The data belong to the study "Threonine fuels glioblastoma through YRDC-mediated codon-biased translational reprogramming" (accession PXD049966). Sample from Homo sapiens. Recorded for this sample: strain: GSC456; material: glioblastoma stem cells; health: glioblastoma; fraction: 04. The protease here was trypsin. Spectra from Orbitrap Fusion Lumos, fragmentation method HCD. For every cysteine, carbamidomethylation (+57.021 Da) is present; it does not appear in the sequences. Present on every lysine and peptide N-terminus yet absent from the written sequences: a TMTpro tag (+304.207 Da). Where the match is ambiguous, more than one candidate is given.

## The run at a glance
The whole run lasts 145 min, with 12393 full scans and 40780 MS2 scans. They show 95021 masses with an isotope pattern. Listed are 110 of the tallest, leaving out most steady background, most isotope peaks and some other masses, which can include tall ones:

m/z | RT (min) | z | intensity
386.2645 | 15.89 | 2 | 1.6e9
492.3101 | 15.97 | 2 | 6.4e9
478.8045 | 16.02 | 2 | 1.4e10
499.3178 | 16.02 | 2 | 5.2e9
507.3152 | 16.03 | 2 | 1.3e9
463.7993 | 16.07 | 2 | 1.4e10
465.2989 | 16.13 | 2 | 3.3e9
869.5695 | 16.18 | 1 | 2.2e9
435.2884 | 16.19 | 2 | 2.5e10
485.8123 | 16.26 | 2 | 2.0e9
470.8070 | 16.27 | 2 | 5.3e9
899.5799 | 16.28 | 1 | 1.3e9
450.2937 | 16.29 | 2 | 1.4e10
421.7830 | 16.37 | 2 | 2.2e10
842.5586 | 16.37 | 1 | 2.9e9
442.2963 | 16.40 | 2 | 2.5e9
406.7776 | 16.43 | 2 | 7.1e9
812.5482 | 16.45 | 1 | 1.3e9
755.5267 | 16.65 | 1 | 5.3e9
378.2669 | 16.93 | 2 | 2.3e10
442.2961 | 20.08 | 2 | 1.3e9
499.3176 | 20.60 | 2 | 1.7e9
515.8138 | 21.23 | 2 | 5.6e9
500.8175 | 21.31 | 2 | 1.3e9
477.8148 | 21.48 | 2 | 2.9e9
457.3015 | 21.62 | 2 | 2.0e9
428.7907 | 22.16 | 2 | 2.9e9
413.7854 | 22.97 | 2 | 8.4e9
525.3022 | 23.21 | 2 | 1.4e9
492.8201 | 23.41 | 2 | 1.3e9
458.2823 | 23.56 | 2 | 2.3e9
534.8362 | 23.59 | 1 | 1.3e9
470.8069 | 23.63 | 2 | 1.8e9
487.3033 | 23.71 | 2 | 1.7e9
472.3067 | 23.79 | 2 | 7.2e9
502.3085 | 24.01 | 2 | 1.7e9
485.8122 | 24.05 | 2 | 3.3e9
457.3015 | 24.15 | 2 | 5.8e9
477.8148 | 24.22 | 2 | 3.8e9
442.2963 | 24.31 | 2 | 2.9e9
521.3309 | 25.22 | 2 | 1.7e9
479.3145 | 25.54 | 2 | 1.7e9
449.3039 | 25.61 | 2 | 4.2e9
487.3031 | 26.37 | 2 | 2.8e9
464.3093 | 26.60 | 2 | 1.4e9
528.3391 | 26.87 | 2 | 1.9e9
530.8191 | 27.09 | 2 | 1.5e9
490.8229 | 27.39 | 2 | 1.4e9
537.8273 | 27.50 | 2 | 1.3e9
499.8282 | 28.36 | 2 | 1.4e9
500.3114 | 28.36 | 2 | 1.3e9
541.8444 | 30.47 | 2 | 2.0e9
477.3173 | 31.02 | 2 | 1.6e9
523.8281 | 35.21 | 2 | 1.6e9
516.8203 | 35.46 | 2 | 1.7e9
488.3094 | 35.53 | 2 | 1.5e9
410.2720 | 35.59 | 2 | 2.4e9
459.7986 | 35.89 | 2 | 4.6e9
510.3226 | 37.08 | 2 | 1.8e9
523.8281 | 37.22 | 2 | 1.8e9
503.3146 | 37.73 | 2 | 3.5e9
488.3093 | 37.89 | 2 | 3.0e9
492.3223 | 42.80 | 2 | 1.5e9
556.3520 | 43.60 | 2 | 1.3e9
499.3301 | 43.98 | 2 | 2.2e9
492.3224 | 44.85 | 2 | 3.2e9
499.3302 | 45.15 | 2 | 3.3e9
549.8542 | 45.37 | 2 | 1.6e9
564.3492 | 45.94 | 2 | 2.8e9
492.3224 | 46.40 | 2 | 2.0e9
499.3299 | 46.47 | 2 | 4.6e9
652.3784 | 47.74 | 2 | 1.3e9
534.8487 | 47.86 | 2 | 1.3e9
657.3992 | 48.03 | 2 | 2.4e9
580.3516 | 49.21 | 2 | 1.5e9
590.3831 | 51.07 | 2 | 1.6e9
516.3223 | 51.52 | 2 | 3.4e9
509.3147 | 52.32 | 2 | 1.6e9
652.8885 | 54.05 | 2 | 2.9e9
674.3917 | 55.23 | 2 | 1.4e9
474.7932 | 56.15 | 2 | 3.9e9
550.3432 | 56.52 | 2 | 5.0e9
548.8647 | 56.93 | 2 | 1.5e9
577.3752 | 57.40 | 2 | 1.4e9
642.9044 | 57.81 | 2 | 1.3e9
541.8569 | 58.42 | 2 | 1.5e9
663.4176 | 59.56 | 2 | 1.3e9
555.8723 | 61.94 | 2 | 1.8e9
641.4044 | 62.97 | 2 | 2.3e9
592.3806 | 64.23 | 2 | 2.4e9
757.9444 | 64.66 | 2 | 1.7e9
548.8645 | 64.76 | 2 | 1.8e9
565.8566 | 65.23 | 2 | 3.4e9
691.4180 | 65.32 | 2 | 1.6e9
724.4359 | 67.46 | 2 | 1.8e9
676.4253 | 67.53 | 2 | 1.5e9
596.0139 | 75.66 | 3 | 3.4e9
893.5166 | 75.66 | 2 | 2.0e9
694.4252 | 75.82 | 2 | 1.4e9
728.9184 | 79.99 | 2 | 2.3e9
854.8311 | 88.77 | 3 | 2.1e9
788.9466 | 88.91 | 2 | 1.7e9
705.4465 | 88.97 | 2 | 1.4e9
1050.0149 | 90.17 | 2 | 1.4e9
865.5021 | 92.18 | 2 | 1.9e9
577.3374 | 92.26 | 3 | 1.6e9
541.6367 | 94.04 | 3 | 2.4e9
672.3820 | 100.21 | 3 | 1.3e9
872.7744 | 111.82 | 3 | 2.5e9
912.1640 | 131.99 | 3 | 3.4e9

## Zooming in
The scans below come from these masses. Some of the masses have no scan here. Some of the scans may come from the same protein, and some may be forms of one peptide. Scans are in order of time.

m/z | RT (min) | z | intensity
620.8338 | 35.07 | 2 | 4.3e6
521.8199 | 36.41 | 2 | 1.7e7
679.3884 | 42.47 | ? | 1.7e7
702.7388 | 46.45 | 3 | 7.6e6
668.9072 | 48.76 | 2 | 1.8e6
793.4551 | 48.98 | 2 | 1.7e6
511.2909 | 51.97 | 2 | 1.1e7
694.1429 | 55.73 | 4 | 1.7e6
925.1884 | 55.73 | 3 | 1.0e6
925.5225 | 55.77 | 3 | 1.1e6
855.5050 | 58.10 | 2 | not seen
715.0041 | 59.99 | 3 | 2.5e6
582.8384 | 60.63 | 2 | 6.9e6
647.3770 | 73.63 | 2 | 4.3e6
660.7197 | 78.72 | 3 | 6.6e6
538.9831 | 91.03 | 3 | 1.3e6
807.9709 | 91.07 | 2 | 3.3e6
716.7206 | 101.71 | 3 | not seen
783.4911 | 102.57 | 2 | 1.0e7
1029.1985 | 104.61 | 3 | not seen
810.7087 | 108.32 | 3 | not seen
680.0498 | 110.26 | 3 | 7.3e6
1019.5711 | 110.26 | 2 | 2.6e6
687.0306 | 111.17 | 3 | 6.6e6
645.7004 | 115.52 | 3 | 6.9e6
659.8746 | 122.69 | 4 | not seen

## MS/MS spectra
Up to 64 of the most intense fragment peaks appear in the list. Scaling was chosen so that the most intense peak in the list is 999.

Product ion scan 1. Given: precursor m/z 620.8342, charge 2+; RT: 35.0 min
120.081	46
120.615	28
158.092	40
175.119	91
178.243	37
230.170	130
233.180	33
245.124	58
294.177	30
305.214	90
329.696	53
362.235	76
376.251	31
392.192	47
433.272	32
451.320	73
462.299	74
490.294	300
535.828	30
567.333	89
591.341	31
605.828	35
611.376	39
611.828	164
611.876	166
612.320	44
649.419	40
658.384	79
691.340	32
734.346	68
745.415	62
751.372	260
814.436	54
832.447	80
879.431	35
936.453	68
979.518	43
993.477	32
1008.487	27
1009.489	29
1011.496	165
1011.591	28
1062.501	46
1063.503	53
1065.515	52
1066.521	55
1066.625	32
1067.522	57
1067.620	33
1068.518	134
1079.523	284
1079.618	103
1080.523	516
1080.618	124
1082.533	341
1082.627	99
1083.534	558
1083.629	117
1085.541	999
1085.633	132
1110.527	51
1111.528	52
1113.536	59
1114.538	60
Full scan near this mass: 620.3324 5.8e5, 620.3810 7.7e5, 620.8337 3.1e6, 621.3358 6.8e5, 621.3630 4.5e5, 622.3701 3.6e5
Marked peaks:
175.12,y1
751.37,y7
879.43,y8
362.24,b1
490.29,b2
658.38,b4
745.42,b5
832.45,b6
979.52,b7
158.09,y1-NH3
245.12,y2-NH3
392.19,y3-NH3
734.35,y7-NH3
814.44,b6-H2O
462.30,a2
611.83,precursor-H2O++
612.32,precursor-NH3++
120.08,imm F
305.21,tag ion
Rank 1: GQPASSFSR
Confidence in the match: 0.99
Protein: Transcription elongation factor SPT6 (SUPT6H, Q7KZ85)

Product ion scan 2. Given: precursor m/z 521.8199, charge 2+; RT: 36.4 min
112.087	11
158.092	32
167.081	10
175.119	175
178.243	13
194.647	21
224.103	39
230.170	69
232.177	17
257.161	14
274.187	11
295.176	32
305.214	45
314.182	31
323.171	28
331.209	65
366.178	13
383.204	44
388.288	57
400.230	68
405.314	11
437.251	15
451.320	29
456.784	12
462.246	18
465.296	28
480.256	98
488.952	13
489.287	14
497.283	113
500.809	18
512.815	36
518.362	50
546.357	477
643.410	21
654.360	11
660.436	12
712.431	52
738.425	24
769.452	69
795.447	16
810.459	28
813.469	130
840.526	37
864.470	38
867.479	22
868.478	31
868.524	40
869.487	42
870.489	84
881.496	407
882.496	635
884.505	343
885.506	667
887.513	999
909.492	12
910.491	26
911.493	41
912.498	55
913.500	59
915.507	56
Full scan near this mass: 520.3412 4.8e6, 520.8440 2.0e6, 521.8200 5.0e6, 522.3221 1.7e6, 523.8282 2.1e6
Marked peaks: none made
Rank 1: not identified

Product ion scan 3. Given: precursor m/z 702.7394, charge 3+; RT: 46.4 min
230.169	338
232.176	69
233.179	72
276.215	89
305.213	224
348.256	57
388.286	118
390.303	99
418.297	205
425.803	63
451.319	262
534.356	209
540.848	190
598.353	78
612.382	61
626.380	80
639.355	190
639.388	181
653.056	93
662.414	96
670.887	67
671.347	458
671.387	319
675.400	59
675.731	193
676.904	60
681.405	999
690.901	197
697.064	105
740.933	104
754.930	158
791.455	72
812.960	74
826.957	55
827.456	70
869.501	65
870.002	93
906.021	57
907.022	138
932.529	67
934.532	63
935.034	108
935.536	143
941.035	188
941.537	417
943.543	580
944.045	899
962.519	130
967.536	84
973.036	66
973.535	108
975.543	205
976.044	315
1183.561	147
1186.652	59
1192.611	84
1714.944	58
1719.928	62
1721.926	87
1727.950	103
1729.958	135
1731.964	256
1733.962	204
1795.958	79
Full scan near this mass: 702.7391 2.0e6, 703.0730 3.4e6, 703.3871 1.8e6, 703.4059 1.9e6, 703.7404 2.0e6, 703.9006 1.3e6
Marked peaks:
451.32,y1
598.35,y2
418.30,b1
425.80,b2++
540.85,b4++
626.38,b6++
690.90,b7++
754.93,b8++
534.36,y2-CH4SO
662.41,y3-CH4SO
791.46,y4-CH4SO
962.52,y6-CH4SO
1192.61,y8-CH4SO
390.30,a1
681.41,precursor-CH4SO+++
697.06,precursor-NH3+++
305.21,tag ion
Rank 1: LKTEGNEQM[+15.9949]K
Confidence in the match: 0.90
Protein: Small glutamine-rich tetratricopeptide repeat-containing protein alpha (SGTA, O43765)

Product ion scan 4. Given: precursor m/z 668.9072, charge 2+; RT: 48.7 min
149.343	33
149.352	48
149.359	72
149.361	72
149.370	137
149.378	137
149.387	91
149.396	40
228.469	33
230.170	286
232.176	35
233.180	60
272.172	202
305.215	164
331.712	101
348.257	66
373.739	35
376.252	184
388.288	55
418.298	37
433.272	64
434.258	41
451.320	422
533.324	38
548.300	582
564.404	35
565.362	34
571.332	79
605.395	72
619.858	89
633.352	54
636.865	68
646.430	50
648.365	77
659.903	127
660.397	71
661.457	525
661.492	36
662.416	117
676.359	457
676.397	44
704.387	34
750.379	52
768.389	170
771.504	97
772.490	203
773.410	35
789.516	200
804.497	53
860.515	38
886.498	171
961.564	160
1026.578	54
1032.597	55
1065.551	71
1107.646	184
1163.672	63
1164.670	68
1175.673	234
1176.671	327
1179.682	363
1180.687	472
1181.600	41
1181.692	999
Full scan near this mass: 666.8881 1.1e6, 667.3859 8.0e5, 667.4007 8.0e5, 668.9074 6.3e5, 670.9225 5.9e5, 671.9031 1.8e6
Marked peaks:
451.32,y1
564.40,y2
661.46,y3
789.52,y4
961.56,y6
376.25,b1
433.27,b2
548.30,b3
676.36,b4
773.41,b5
886.50,b6
771.50,y4-H2O
772.49,y4-NH3
348.26,a1
648.37,a4
659.90,precursor-H2O++
660.40,precursor-NH3++
305.22,tag ion
Rank 1: AGDQPLK
Confidence in the match: 0.99
Protein: Diphthine methyltransferase (DPH7, Q9BTV6)

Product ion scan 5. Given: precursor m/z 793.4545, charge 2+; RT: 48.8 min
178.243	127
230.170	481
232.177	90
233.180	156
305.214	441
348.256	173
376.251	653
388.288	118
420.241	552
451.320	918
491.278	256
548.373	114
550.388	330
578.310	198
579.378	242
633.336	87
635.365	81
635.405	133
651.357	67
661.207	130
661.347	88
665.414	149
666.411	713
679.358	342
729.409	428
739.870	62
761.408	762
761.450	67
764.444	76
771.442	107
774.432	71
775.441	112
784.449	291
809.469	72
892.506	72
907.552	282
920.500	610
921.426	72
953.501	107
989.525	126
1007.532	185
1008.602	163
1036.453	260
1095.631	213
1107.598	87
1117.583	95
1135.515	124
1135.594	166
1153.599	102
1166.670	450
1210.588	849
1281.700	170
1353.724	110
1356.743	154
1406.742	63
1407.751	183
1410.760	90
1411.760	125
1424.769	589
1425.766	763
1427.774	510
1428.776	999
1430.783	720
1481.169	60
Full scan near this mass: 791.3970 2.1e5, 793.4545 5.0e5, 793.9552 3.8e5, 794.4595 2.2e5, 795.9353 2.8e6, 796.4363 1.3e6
Marked peaks:
451.32,y1
579.38,y2
666.41,y3
907.55,y5
1008.60,y6
1095.63,y7
1166.67,y8
420.24,b1
491.28,b2
578.31,b3
679.36,b4
920.50,b6
1007.53,b7
1135.59,b8
661.35,b4-H2O
774.43,b5-H2O
989.53,b7-H2O
1117.58,b8-H2O
892.51,a6
1107.60,a8
784.45,precursor-H2O++
305.21,tag ion
Rank 1: DASTLQSQK
Confidence in the match: 0.99
Protein: High mobility group nucleosome-binding domain-containing protein 4 (HMGN4, O00479)

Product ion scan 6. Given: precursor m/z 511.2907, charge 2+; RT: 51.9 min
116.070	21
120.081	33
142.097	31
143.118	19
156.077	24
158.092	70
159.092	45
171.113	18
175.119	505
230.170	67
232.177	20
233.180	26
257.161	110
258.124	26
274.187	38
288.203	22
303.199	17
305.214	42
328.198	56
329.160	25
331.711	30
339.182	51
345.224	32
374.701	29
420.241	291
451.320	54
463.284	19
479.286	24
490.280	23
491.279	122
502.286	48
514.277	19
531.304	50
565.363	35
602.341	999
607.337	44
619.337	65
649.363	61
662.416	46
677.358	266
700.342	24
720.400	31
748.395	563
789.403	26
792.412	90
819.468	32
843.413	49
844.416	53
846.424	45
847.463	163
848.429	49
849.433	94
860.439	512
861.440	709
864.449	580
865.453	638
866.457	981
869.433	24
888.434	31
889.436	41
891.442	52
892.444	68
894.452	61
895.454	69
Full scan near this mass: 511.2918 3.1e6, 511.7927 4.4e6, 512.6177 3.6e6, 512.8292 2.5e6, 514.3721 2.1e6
Marked peaks: none made
Rank 1: no peptide assigned

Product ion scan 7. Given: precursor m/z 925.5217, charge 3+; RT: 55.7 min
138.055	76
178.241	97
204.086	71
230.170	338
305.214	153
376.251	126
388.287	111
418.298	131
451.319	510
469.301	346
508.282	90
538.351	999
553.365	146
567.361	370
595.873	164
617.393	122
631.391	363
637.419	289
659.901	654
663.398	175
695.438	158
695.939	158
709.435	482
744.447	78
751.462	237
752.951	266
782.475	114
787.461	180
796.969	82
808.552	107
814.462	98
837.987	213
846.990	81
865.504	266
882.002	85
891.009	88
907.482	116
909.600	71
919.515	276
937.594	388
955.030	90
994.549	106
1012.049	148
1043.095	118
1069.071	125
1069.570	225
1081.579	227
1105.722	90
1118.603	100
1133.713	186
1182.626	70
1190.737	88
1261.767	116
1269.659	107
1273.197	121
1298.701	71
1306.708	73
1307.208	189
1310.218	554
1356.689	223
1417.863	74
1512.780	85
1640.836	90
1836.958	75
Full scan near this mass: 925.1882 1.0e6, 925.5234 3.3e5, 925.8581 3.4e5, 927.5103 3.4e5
Marked peaks:
451.32,y1
538.35,y2
637.42,y3
751.46,y4
865.50,y5
994.55,y6
1081.58,y7
1182.63,y8
1269.66,y9
1356.69,y10
1512.78,y12
1640.84,y14
1836.96,y16
376.25,b1
808.55,b2
937.59,b3
469.30,b3++
1133.71,b5
567.36,b5++
1190.74,b6
595.87,b6++
1261.77,b7
631.39,b7++
659.90,b8++
1417.86,b9
709.44,b9++
752.95,b10++
846.99,b12++
955.03,b14++
1012.05,b15++
1069.07,b16++
1118.60,b17++
787.46,b11-H2O++
837.99,b12-H2O++
909.60,a3
1105.72,a5
919.52,precursor-NH3+++
305.21,tag ion
1069.57,b16++ iso1
Rank 1: AKEPVGAGVSSTSENNVSK isolated at M+1
Confidence in the match: 0.99
Protein: Isoform 3 of Kinesin-like protein KIF1B (KIF1B, O60333-3)

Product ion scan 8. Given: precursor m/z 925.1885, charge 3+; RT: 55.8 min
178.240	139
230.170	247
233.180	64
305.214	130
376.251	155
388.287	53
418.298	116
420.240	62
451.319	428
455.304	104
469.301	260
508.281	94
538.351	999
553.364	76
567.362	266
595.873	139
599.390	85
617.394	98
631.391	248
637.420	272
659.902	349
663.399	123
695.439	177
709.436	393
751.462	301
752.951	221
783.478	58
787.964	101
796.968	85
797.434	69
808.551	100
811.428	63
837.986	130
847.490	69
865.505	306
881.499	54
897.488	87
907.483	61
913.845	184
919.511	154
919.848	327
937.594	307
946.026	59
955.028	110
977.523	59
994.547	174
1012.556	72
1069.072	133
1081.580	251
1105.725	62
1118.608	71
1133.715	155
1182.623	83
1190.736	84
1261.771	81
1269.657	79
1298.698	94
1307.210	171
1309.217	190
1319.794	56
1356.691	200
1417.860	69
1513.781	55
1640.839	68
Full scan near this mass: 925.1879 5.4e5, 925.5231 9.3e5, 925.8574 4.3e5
Marked peaks:
451.32,y1
538.35,y2
637.42,y3
751.46,y4
865.51,y5
994.55,y6
1081.58,y7
1182.62,y8
1269.66,y9
1356.69,y10
1640.84,y14
376.25,b1
808.55,b2
937.59,b3
469.30,b3++
1133.72,b5
567.36,b5++
1190.74,b6
595.87,b6++
1261.77,b7
631.39,b7++
659.90,b8++
1417.86,b9
709.44,b9++
752.95,b10++
955.03,b14++
1069.07,b16++
1118.61,b17++
847.49,y5-H2O
977.52,y6-NH3
837.99,b12-H2O++
881.50,b13-H2O++
946.03,b14-H2O++
1105.73,a5
919.51,precursor-NH3+++
305.21,tag ion
919.85,precursor-NH3+++ iso1
Rank 1: AKEPVGAGVSSTSENNVSK
Confidence in the match: 0.99
Protein: Isoform 3 of Kinesin-like protein KIF1B (KIF1B, O60333-3)

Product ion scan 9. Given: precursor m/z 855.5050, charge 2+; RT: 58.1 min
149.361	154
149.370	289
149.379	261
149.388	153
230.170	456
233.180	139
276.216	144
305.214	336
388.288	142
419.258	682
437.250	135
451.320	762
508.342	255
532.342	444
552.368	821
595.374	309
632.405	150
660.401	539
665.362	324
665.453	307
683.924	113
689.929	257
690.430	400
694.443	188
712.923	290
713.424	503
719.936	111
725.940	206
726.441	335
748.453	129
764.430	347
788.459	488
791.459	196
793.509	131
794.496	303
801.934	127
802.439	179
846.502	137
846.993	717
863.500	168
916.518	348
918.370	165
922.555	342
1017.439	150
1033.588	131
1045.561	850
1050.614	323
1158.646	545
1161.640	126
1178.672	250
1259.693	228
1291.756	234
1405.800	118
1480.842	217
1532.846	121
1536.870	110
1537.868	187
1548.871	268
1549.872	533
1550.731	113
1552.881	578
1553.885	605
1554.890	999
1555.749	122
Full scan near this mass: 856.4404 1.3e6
Marked peaks:
451.32,y1
552.37,y2
665.45,y3
794.50,y4
922.56,y5
1050.61,y6
1178.67,y7
1291.76,y8
419.26,b1
532.34,b2
660.40,b3
788.46,b4
916.52,b5
1045.56,b6
1158.65,b7
1259.69,b8
1033.59,y6-NH3
1161.64,y7-NH3
632.41,a3
846.50,precursor-H2O++
846.99,precursor-NH3++
305.21,tag ion
Rank 1: NLQQQEITK
Confidence in the match: 0.99
Protein: Isoform 3 of Kinesin-like protein KIF1B (KIF1B, O60333-3)

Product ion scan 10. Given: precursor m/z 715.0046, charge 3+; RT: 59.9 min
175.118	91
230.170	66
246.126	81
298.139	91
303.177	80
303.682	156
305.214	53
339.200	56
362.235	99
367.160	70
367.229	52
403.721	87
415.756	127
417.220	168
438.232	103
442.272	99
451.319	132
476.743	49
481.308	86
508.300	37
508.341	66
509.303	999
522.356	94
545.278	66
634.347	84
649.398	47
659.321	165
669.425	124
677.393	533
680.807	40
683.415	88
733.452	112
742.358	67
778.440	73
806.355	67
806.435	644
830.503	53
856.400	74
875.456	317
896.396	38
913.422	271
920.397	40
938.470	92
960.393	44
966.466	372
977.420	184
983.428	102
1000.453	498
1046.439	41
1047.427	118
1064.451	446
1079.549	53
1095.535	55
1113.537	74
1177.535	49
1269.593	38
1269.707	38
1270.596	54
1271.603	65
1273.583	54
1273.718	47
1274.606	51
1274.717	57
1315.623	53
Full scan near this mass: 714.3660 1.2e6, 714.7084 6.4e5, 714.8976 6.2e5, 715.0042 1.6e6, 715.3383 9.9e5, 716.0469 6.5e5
Marked peaks:
175.12,y1
303.18,y2
417.22,y3
545.28,y4
659.32,y5
806.36,y6
920.40,y7
977.42,y8
1064.45,y9
1177.54,y10
362.24,b1
509.30,b2
677.39,b4
806.44,b5
966.47,b6
1079.55,b7
742.36,y6-CH4SO
856.40,y7-CH4SO
913.42,y8-CH4SO
960.39,y8-NH3
1000.45,y9-CH4SO
1046.44,y9-H2O
1047.43,y9-NH3
1113.54,y10-CH4SO
481.31,a2
649.40,a4
778.44,a5
938.47,a6
298.14,int PAE
305.21,tag ion
Rank 1: GFPAECISGNM[+15.9949]NQNQR
Confidence in the match: 0.99
Protein: Probable ATP-dependent RNA helicase DDX20 (DDX20, Q9UHI6)

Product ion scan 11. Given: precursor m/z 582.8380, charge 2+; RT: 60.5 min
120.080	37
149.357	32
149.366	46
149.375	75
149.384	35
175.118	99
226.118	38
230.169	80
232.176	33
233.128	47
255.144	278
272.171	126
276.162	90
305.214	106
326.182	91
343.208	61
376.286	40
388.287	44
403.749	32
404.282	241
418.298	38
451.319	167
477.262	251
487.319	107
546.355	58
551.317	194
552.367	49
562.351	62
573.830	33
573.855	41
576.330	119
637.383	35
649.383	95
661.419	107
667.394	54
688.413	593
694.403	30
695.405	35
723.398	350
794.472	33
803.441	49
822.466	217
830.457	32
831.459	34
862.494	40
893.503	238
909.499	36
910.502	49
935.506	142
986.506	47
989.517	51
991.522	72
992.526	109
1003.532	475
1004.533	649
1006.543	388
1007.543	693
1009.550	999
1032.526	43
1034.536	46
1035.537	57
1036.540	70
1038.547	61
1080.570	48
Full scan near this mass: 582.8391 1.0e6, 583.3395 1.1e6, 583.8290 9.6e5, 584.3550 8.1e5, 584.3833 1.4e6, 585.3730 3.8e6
Marked peaks:
175.12,y1
272.17,y2
343.21,y3
688.41,y6
803.44,y7
477.26,b2
576.33,b3
723.40,b4
822.47,b5
893.50,b6
255.14,y2-NH3
326.18,y3-NH3
695.41,a4
794.47,a5
573.83,precursor-H2O++
120.08,imm F
305.21,tag ion
Rank 1: GDVFVAPR
Confidence in the match: 0.99
Protein: Mitochondrial tRNA-specific 2-thiouridylase 1 (TRMU, O75648)

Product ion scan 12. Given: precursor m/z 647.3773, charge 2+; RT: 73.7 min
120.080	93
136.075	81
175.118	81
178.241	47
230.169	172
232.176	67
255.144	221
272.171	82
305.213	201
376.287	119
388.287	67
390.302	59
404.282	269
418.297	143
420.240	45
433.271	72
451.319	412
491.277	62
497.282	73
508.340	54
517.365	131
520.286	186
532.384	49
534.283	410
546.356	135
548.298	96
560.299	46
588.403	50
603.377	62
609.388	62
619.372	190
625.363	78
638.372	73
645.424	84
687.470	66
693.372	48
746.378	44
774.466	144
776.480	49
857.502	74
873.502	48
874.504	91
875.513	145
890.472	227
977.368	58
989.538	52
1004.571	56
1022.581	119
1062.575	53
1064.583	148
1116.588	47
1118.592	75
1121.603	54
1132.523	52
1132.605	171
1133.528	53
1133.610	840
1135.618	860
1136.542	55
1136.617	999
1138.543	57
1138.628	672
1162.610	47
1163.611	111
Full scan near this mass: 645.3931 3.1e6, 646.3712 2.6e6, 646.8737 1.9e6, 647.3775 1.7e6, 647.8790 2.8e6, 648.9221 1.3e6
Marked peaks:
175.12,y1
272.17,y2
520.29,y4
548.30,b2
774.47,b4
875.51,b5
1022.58,b6
255.14,y2-NH3
857.50,b5-H2O
1004.57,b6-H2O
638.37,precursor-H2O++
120.08,imm F
305.21,tag ion
Rank 1: ENLITFPR
Confidence in the match: 0.75
Protein: Acetyl-coenzyme A thioesterase (ACOT12, Q8WYK0), if the peptide is right

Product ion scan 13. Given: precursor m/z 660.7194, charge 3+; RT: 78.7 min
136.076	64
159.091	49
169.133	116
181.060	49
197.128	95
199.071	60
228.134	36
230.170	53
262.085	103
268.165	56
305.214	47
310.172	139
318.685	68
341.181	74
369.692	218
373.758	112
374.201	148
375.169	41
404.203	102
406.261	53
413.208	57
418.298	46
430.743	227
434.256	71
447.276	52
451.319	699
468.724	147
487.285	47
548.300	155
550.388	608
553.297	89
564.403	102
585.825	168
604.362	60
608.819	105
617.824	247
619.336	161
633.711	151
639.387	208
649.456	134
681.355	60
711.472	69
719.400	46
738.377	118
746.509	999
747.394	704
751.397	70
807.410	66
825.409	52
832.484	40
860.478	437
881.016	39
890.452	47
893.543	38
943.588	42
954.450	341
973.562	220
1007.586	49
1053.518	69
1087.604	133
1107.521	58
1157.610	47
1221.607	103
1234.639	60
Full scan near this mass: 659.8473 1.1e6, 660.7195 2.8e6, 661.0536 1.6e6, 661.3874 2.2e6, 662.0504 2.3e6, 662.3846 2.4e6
Marked peaks:
451.32,y1
550.39,y2
649.46,y3
746.51,y4
373.76,y4++
893.54,y5
447.28,y5++
1007.59,y6
434.26,b1
548.30,b2
619.34,b3
747.39,b4
860.48,b5
973.56,b6
1087.60,b7
1234.64,b8
943.59,y6-CH4SO
406.26,a1
719.40,a4
832.48,a5
639.39,precursor-CH4SO+++
169.13,int PV-CO
197.13,int PV
228.13,int LN
262.09,int NM[+15.9949]
375.17,int LNM[+15.9949]
305.21,tag ion
Rank 1: ENAQLLNM[+15.9949]PVVK
Confidence in the match: 0.99
Protein: HAUS augmin-like complex subunit 3 (HAUS3, Q68CZ6)

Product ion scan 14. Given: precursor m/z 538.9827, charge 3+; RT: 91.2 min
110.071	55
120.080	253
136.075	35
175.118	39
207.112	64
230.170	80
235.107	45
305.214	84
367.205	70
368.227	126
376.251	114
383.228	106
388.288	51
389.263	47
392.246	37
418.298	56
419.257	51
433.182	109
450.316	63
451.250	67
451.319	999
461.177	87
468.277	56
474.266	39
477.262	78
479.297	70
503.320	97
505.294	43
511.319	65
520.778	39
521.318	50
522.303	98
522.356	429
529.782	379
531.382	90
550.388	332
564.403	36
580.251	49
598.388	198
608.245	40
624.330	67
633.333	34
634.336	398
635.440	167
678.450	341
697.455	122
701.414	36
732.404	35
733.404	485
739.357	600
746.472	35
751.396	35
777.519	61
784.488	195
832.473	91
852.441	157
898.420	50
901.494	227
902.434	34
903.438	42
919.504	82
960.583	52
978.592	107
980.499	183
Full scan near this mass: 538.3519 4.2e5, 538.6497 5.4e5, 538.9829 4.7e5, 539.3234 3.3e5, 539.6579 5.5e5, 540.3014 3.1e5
Marked peaks:
451.32,y1
522.36,y2
635.44,y3
477.26,b2
624.33,b3
739.36,b4
852.44,b5
980.50,b6
746.47,y4-NH3
120.08,imm F
305.21,tag ion
Rank 1: GDFDLQIAK
Confidence in the match: 0.99
Protein: HAUS augmin-like complex subunit 3 (HAUS3, Q68CZ6)

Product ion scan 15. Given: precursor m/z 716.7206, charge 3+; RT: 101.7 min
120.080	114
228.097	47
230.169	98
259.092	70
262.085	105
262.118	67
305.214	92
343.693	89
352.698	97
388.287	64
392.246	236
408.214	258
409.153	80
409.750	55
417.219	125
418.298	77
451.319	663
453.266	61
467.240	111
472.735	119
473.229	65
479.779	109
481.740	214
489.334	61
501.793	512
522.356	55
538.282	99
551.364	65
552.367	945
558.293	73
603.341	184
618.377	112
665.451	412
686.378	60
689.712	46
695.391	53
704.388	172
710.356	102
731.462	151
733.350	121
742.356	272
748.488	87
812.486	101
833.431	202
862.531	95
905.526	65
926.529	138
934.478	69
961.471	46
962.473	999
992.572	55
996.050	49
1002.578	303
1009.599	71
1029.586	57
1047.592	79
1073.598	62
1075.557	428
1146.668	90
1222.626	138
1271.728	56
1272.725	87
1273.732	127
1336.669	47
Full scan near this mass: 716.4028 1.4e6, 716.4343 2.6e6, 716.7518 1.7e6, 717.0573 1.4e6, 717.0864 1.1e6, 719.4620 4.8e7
Marked peaks:
451.32,y1
552.37,y2
665.45,y3
812.49,y4
926.53,y5
1073.60,y6
392.25,b1
603.34,b3
704.39,b4
833.43,b5
962.47,b6
1075.56,b7
1222.63,b8
1336.67,b9
748.49,y4-CH4SO
862.53,y5-CH4SO
1009.60,y6-CH4SO
686.38,b4-H2O
934.48,a6
695.39,precursor-CH4SO+++
259.09,int EE
262.09,int NM[+15.9949]
262.12,int FN
409.15,int FNM[+15.9949]
120.08,imm F
305.21,tag ion
Rank 1: SPNTEEIFNM[+15.9949]LTK
Confidence in the match: 0.99
Protein: Transcription elongation factor SPT6 (SUPT6H, Q7KZ85)

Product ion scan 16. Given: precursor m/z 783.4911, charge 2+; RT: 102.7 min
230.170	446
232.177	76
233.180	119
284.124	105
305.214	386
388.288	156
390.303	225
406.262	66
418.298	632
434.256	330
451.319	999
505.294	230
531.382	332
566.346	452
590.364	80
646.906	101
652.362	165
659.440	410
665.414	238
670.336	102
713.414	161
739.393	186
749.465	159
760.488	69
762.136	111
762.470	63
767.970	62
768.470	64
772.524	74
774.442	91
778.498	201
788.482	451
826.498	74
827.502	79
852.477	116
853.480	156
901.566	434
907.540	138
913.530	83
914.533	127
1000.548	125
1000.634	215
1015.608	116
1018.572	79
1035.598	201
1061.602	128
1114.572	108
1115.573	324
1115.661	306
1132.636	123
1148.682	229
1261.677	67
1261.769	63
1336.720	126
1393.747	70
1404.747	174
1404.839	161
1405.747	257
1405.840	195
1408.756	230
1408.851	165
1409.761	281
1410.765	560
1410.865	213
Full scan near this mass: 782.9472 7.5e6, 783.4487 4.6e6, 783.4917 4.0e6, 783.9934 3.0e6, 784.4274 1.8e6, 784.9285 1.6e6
Marked peaks:
451.32,y1
566.35,y2
665.41,y3
778.50,y4
907.54,y5
1035.60,y6
1148.68,y7
418.30,b1
531.38,b2
659.44,b3
788.48,b4
901.57,b5
1000.63,b6
1115.66,b7
760.49,y4-H2O
1018.57,y6-NH3
390.30,a1
305.21,tag ion
Rank 1: LIQEIVDK
Confidence in the match: 0.99
Protein: Fragile X messenger ribonucleoprotein 1 (FMR1, Q06787)
Probably co-isolated: EAFSLFDK/2 at m/z 782.95, with b2 505.29, b3 652.36, y3 713.41, b4 739.39, y4 826.50, b5 852.48, y5 913.53, b7 1114.57

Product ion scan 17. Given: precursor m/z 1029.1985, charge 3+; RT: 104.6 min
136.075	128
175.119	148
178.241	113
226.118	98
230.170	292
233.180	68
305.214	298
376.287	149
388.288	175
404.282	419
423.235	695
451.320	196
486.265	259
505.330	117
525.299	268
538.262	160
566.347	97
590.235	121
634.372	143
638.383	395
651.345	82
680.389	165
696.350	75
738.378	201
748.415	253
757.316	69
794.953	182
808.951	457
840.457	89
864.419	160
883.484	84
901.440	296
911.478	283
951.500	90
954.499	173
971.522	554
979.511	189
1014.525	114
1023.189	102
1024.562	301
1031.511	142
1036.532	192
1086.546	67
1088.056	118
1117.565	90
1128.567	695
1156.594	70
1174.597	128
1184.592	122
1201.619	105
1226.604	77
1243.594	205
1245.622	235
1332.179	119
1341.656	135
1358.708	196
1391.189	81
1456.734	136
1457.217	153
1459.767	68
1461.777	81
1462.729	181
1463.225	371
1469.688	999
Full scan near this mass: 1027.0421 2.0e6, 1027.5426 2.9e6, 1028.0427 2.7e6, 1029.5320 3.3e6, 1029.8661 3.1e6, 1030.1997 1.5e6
Marked peaks:
175.12,y1
423.24,y3
538.26,y4
651.35,y5
738.38,y6
901.44,y7
1014.53,y8
1128.57,y9
1243.59,y10
1469.69,y12
951.50,y13++
1031.51,y14++
1088.06,y15++
1226.60,y17++
1341.66,y19++
404.28,b1
505.33,b2
634.37,b3
748.42,b4
911.48,b5
1024.56,b6
1184.59,b7
808.95,b8++
979.51,b11++
1036.53,b12++
1174.60,b14++
1332.18,b17++
376.29,a1
883.48,a5
1156.59,a7
1023.19,precursor-H2O+++
136.08,imm Y
305.21,tag ion
Rank 1: VTENYLCKPEDNIYSIDFTR
Confidence in the match: 0.99
Protein: Protein unc-119 homolog B (UNC119B, A6NIH7)

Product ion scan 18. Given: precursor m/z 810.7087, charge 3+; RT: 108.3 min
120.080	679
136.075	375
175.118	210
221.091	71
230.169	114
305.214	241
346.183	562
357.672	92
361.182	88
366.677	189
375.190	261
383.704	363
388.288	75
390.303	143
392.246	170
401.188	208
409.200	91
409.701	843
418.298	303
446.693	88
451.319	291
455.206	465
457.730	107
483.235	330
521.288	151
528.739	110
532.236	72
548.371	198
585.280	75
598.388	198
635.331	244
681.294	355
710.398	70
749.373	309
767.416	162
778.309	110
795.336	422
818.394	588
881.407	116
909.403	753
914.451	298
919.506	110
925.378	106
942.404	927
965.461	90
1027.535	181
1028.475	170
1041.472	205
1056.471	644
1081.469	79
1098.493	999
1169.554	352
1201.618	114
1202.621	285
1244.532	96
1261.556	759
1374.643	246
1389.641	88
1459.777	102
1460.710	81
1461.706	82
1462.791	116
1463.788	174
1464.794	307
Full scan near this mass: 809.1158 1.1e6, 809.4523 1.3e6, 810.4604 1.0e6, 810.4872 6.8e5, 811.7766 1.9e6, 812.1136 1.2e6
Marked peaks:
175.12,y1
346.18,y3
681.29,y6
795.34,y7
942.40,y8
1041.47,y9
1098.49,y10
1261.56,y11
1374.64,y12
392.25,b1
521.29,b2
635.33,b3
749.37,b4
909.40,b5
1056.47,b6
1169.55,b7
1389.64,b9
778.31,y7-NH3
925.38,y8-NH3
1081.47,y10-NH3
1244.53,y11-NH3
881.41,a5
1028.48,a6
221.09,int YG
120.08,imm F
136.08,imm Y
305.21,tag ion
Rank 1: SENNCFLYGVFNGYDGNR
Confidence in the match: 0.99
Protein: TGF-beta-activated kinase 1 and MAP3K7-binding protein 1 (TAB1, Q15750)

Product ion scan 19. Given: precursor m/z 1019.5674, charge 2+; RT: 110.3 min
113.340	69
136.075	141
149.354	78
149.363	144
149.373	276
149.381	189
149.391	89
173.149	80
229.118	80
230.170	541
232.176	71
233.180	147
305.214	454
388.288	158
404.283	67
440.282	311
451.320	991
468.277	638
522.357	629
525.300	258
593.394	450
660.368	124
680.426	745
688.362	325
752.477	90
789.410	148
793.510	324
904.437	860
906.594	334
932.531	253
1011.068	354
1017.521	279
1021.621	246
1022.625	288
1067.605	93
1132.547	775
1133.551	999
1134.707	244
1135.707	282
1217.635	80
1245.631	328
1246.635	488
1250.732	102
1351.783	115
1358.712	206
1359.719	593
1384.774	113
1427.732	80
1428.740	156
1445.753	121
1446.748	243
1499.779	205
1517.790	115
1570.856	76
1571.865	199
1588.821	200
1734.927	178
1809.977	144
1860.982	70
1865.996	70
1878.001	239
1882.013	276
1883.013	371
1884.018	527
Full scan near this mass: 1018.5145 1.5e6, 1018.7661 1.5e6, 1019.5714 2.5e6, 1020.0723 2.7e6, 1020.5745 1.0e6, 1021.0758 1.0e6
Marked peaks:
451.32,y1
522.36,y2
593.39,y3
680.43,y4
793.51,y5
906.59,y6
1021.62,y7
1134.71,y8
1570.86,y12
468.28,b1
525.30,b2
688.36,b3
789.41,b4
904.44,b5
1017.52,b6
1132.55,b7
1245.63,b8
1358.71,b9
1445.75,b10
1427.73,b10-H2O
440.28,a1
660.37,a3
1217.64,a8
229.12,int DI
136.08,imm Y
305.21,tag ion
1022.63,y7 iso1
1133.55,b7 iso1
1135.71,y8 iso1
1246.64,b8 iso1
Rank 1: YGYTDIDLLSAAK
Confidence in the match: 0.99
Protein: TGF-beta-activated kinase 1 and MAP3K7-binding protein 1 (TAB1, Q15750)

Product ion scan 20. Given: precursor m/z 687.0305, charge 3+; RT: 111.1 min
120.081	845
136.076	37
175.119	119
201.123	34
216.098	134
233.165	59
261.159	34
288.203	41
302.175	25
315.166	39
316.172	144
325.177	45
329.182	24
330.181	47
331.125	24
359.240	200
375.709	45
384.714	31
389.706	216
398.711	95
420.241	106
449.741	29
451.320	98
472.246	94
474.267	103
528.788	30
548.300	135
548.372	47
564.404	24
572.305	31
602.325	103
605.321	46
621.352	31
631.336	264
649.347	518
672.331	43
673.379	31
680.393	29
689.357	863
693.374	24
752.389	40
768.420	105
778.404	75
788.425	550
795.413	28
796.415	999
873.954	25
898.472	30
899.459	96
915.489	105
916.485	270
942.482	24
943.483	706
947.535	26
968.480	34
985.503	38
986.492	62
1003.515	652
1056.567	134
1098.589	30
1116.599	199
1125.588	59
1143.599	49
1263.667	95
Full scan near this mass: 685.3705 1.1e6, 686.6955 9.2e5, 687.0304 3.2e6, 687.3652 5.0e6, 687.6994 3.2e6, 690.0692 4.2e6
Marked peaks:
175.12,y1
288.20,y2
359.24,y3
474.27,y4
602.33,y5
689.36,y6
788.43,y7
916.49,y8
1003.52,y9
1116.60,y10
1263.67,y11
420.24,b1
548.30,b2
649.35,b3
796.42,b4
943.48,b5
1056.57,b6
1143.60,b7
672.33,y6-NH3
898.47,y8-H2O
899.46,y8-NH3
449.74,y8-H2O++
985.50,y9-H2O
986.49,y9-NH3
1098.59,y10-H2O
631.34,b3-H2O
778.40,b4-H2O
1125.59,b7-H2O
621.35,a3
768.42,a4
915.49,a5
201.12,int LS
216.10,int SQ
233.17,int FL-CO
261.16,int FL
315.17,int SQV
329.18,int LSQ
331.13,int SQD
120.08,imm F
Rank 1: DQTFFLSQVSQDALR
Confidence in the match: 0.99
Protein: Mitochondrial tRNA-specific 2-thiouridylase 1 (TRMU, O75648)

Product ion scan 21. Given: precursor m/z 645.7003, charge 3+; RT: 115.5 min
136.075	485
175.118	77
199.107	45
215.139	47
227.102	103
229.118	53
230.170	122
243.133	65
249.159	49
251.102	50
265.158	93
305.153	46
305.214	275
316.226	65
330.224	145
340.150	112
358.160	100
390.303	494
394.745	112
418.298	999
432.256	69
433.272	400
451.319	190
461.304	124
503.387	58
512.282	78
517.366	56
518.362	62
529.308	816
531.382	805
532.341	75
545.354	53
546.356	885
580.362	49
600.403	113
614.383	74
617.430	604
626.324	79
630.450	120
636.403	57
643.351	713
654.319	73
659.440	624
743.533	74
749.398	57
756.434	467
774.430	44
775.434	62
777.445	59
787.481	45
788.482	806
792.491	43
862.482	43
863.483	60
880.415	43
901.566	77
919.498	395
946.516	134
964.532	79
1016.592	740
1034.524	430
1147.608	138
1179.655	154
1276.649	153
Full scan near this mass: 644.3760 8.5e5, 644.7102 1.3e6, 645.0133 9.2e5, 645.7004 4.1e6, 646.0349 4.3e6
Marked peaks:
175.12,y1
432.26,y4
529.31,y5
265.16,y5++
643.35,y6
756.43,y7
919.50,y8
1034.52,y9
1147.61,y10
1276.65,y11
433.27,b1
546.36,b2
659.44,b3
788.48,b4
901.57,b5
1016.59,b6
1179.66,b7
512.28,y5-NH3
626.32,y6-NH3
518.36,a2
215.14,int IE-CO
229.12,int LD
243.13,int IE
340.15,int ELD-H2O
358.16,int ELD
136.08,imm Y
305.21,tag ion
Rank 1: QLIELDYLNPGSIR
Confidence in the match: 0.99
Protein: Probable ATP-dependent RNA helicase DDX20 (DDX20, Q9UHI6)

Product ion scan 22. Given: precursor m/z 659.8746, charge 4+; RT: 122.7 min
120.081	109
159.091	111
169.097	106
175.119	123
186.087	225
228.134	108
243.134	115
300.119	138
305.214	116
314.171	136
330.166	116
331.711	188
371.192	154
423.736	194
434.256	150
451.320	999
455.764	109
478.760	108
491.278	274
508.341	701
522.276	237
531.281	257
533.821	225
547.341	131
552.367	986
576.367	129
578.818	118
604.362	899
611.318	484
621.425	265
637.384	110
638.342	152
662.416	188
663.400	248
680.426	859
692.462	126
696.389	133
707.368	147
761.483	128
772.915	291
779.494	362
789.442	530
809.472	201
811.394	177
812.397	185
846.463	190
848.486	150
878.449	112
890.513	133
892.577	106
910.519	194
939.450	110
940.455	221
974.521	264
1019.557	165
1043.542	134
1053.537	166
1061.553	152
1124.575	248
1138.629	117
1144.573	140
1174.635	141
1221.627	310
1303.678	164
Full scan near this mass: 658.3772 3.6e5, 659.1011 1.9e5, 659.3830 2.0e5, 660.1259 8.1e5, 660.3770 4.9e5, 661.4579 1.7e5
Marked peaks:
451.32,y1
552.37,y2
680.43,y3
779.49,y4
892.58,y5
434.26,b1
491.28,b2
604.36,b3
789.44,b5
846.46,b6
974.52,b7
1061.55,b8
1174.64,b9
1303.68,b10
662.42,y3-H2O
663.40,y3-NH3
331.71,y3-H2O++
761.48,y4-H2O
1043.54,b8-H2O
576.37,a3
186.09,int GQ
228.13,int VQ
243.13,int LE
314.17,int LEA
330.17,int SLE
371.19,int LEQ
305.21,tag ion
Rank 1: EGLGQGQSLEQLEALVQTK
Confidence in the match: 0.99
Protein: Homer protein homolog 3 (HOMER3, Q9NSC5)

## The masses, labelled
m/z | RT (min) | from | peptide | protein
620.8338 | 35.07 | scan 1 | GQPASSFSR | SUPT6H
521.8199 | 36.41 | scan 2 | unknown | -
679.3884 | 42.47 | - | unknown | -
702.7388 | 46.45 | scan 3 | LKTEGNEQM[+15.9949]K | SGTA
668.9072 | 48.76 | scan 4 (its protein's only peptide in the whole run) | AGDQPLK | DPH7 (rests on one peptide)
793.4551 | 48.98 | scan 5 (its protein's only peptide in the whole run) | DASTLQSQK | HMGN4 (rests on one peptide)
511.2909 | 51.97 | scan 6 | unknown | -
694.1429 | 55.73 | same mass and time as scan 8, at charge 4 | AKEPVGAGVSSTSENNVSK | KIF1B
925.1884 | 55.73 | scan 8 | AKEPVGAGVSSTSENNVSK | KIF1B
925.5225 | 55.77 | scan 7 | AKEPVGAGVSSTSENNVSK isolated at M+1 | KIF1B
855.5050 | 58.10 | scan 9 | NLQQQEITK | KIF1B
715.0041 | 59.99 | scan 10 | GFPAECISGNM[+15.9949]NQNQR | DDX20
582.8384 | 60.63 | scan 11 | GDVFVAPR | TRMU
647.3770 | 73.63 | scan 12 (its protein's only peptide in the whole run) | ENLITFPR (uncertain) | ACOT12, if the peptide is right (rests on one peptide)
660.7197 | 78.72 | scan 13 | ENAQLLNM[+15.9949]PVVK | HAUS3
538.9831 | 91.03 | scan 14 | GDFDLQIAK | HAUS3
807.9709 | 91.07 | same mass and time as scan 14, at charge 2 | GDFDLQIAK | HAUS3
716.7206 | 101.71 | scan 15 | SPNTEEIFNM[+15.9949]LTK | SUPT6H
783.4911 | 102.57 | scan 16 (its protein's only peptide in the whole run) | LIQEIVDK | FMR1 (rests on one peptide)
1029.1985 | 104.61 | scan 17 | VTENYLCKPEDNIYSIDFTR | UNC119B
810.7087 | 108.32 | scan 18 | SENNCFLYGVFNGYDGNR | TAB1
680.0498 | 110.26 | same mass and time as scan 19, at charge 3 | YGYTDIDLLSAAK | TAB1
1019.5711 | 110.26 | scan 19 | YGYTDIDLLSAAK | TAB1
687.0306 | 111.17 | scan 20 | DQTFFLSQVSQDALR | TRMU
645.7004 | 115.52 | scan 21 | QLIELDYLNPGSIR | DDX20
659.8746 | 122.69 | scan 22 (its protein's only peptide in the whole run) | EGLGQGQSLEQLEALVQTK | HOMER3 (rests on one peptide)

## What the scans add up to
- Scans 1 and 15: 2 peptides of Transcription elongation factor SPT6 (SUPT6H, Q7KZ85). These scans cover residues 342-350 and 1143-1155 of its 1726 residues.
- Scans 7, 8 and 9: 2 peptides of Isoform 3 of Kinesin-like protein KIF1B (KIF1B, O60333-3). These scans cover residues 874-892 and 931-939 of its 1153 residues.
- Scans 10 and 21: 2 peptides of Probable ATP-dependent RNA helicase DDX20 (DDX20, Q9UHI6). These scans cover residues 193-206 and 333-348 of its 824 residues.
- Scans 11 and 20: 2 peptides of Mitochondrial tRNA-specific 2-thiouridylase 1 (TRMU, O75648). These scans cover residues 172-186 and 287-294 of its 421 residues.
- Scans 13 and 14: 2 peptides of HAUS augmin-like complex subunit 3 (HAUS3, Q68CZ6). These scans cover residues 342-362 of its 603 residues.
- Scans 18 and 19: 2 peptides of TGF-beta-activated kinase 1 and MAP3K7-binding protein 1 (TAB1, Q15750). These scans cover residues 58-75 and 250-262 of its 504 residues.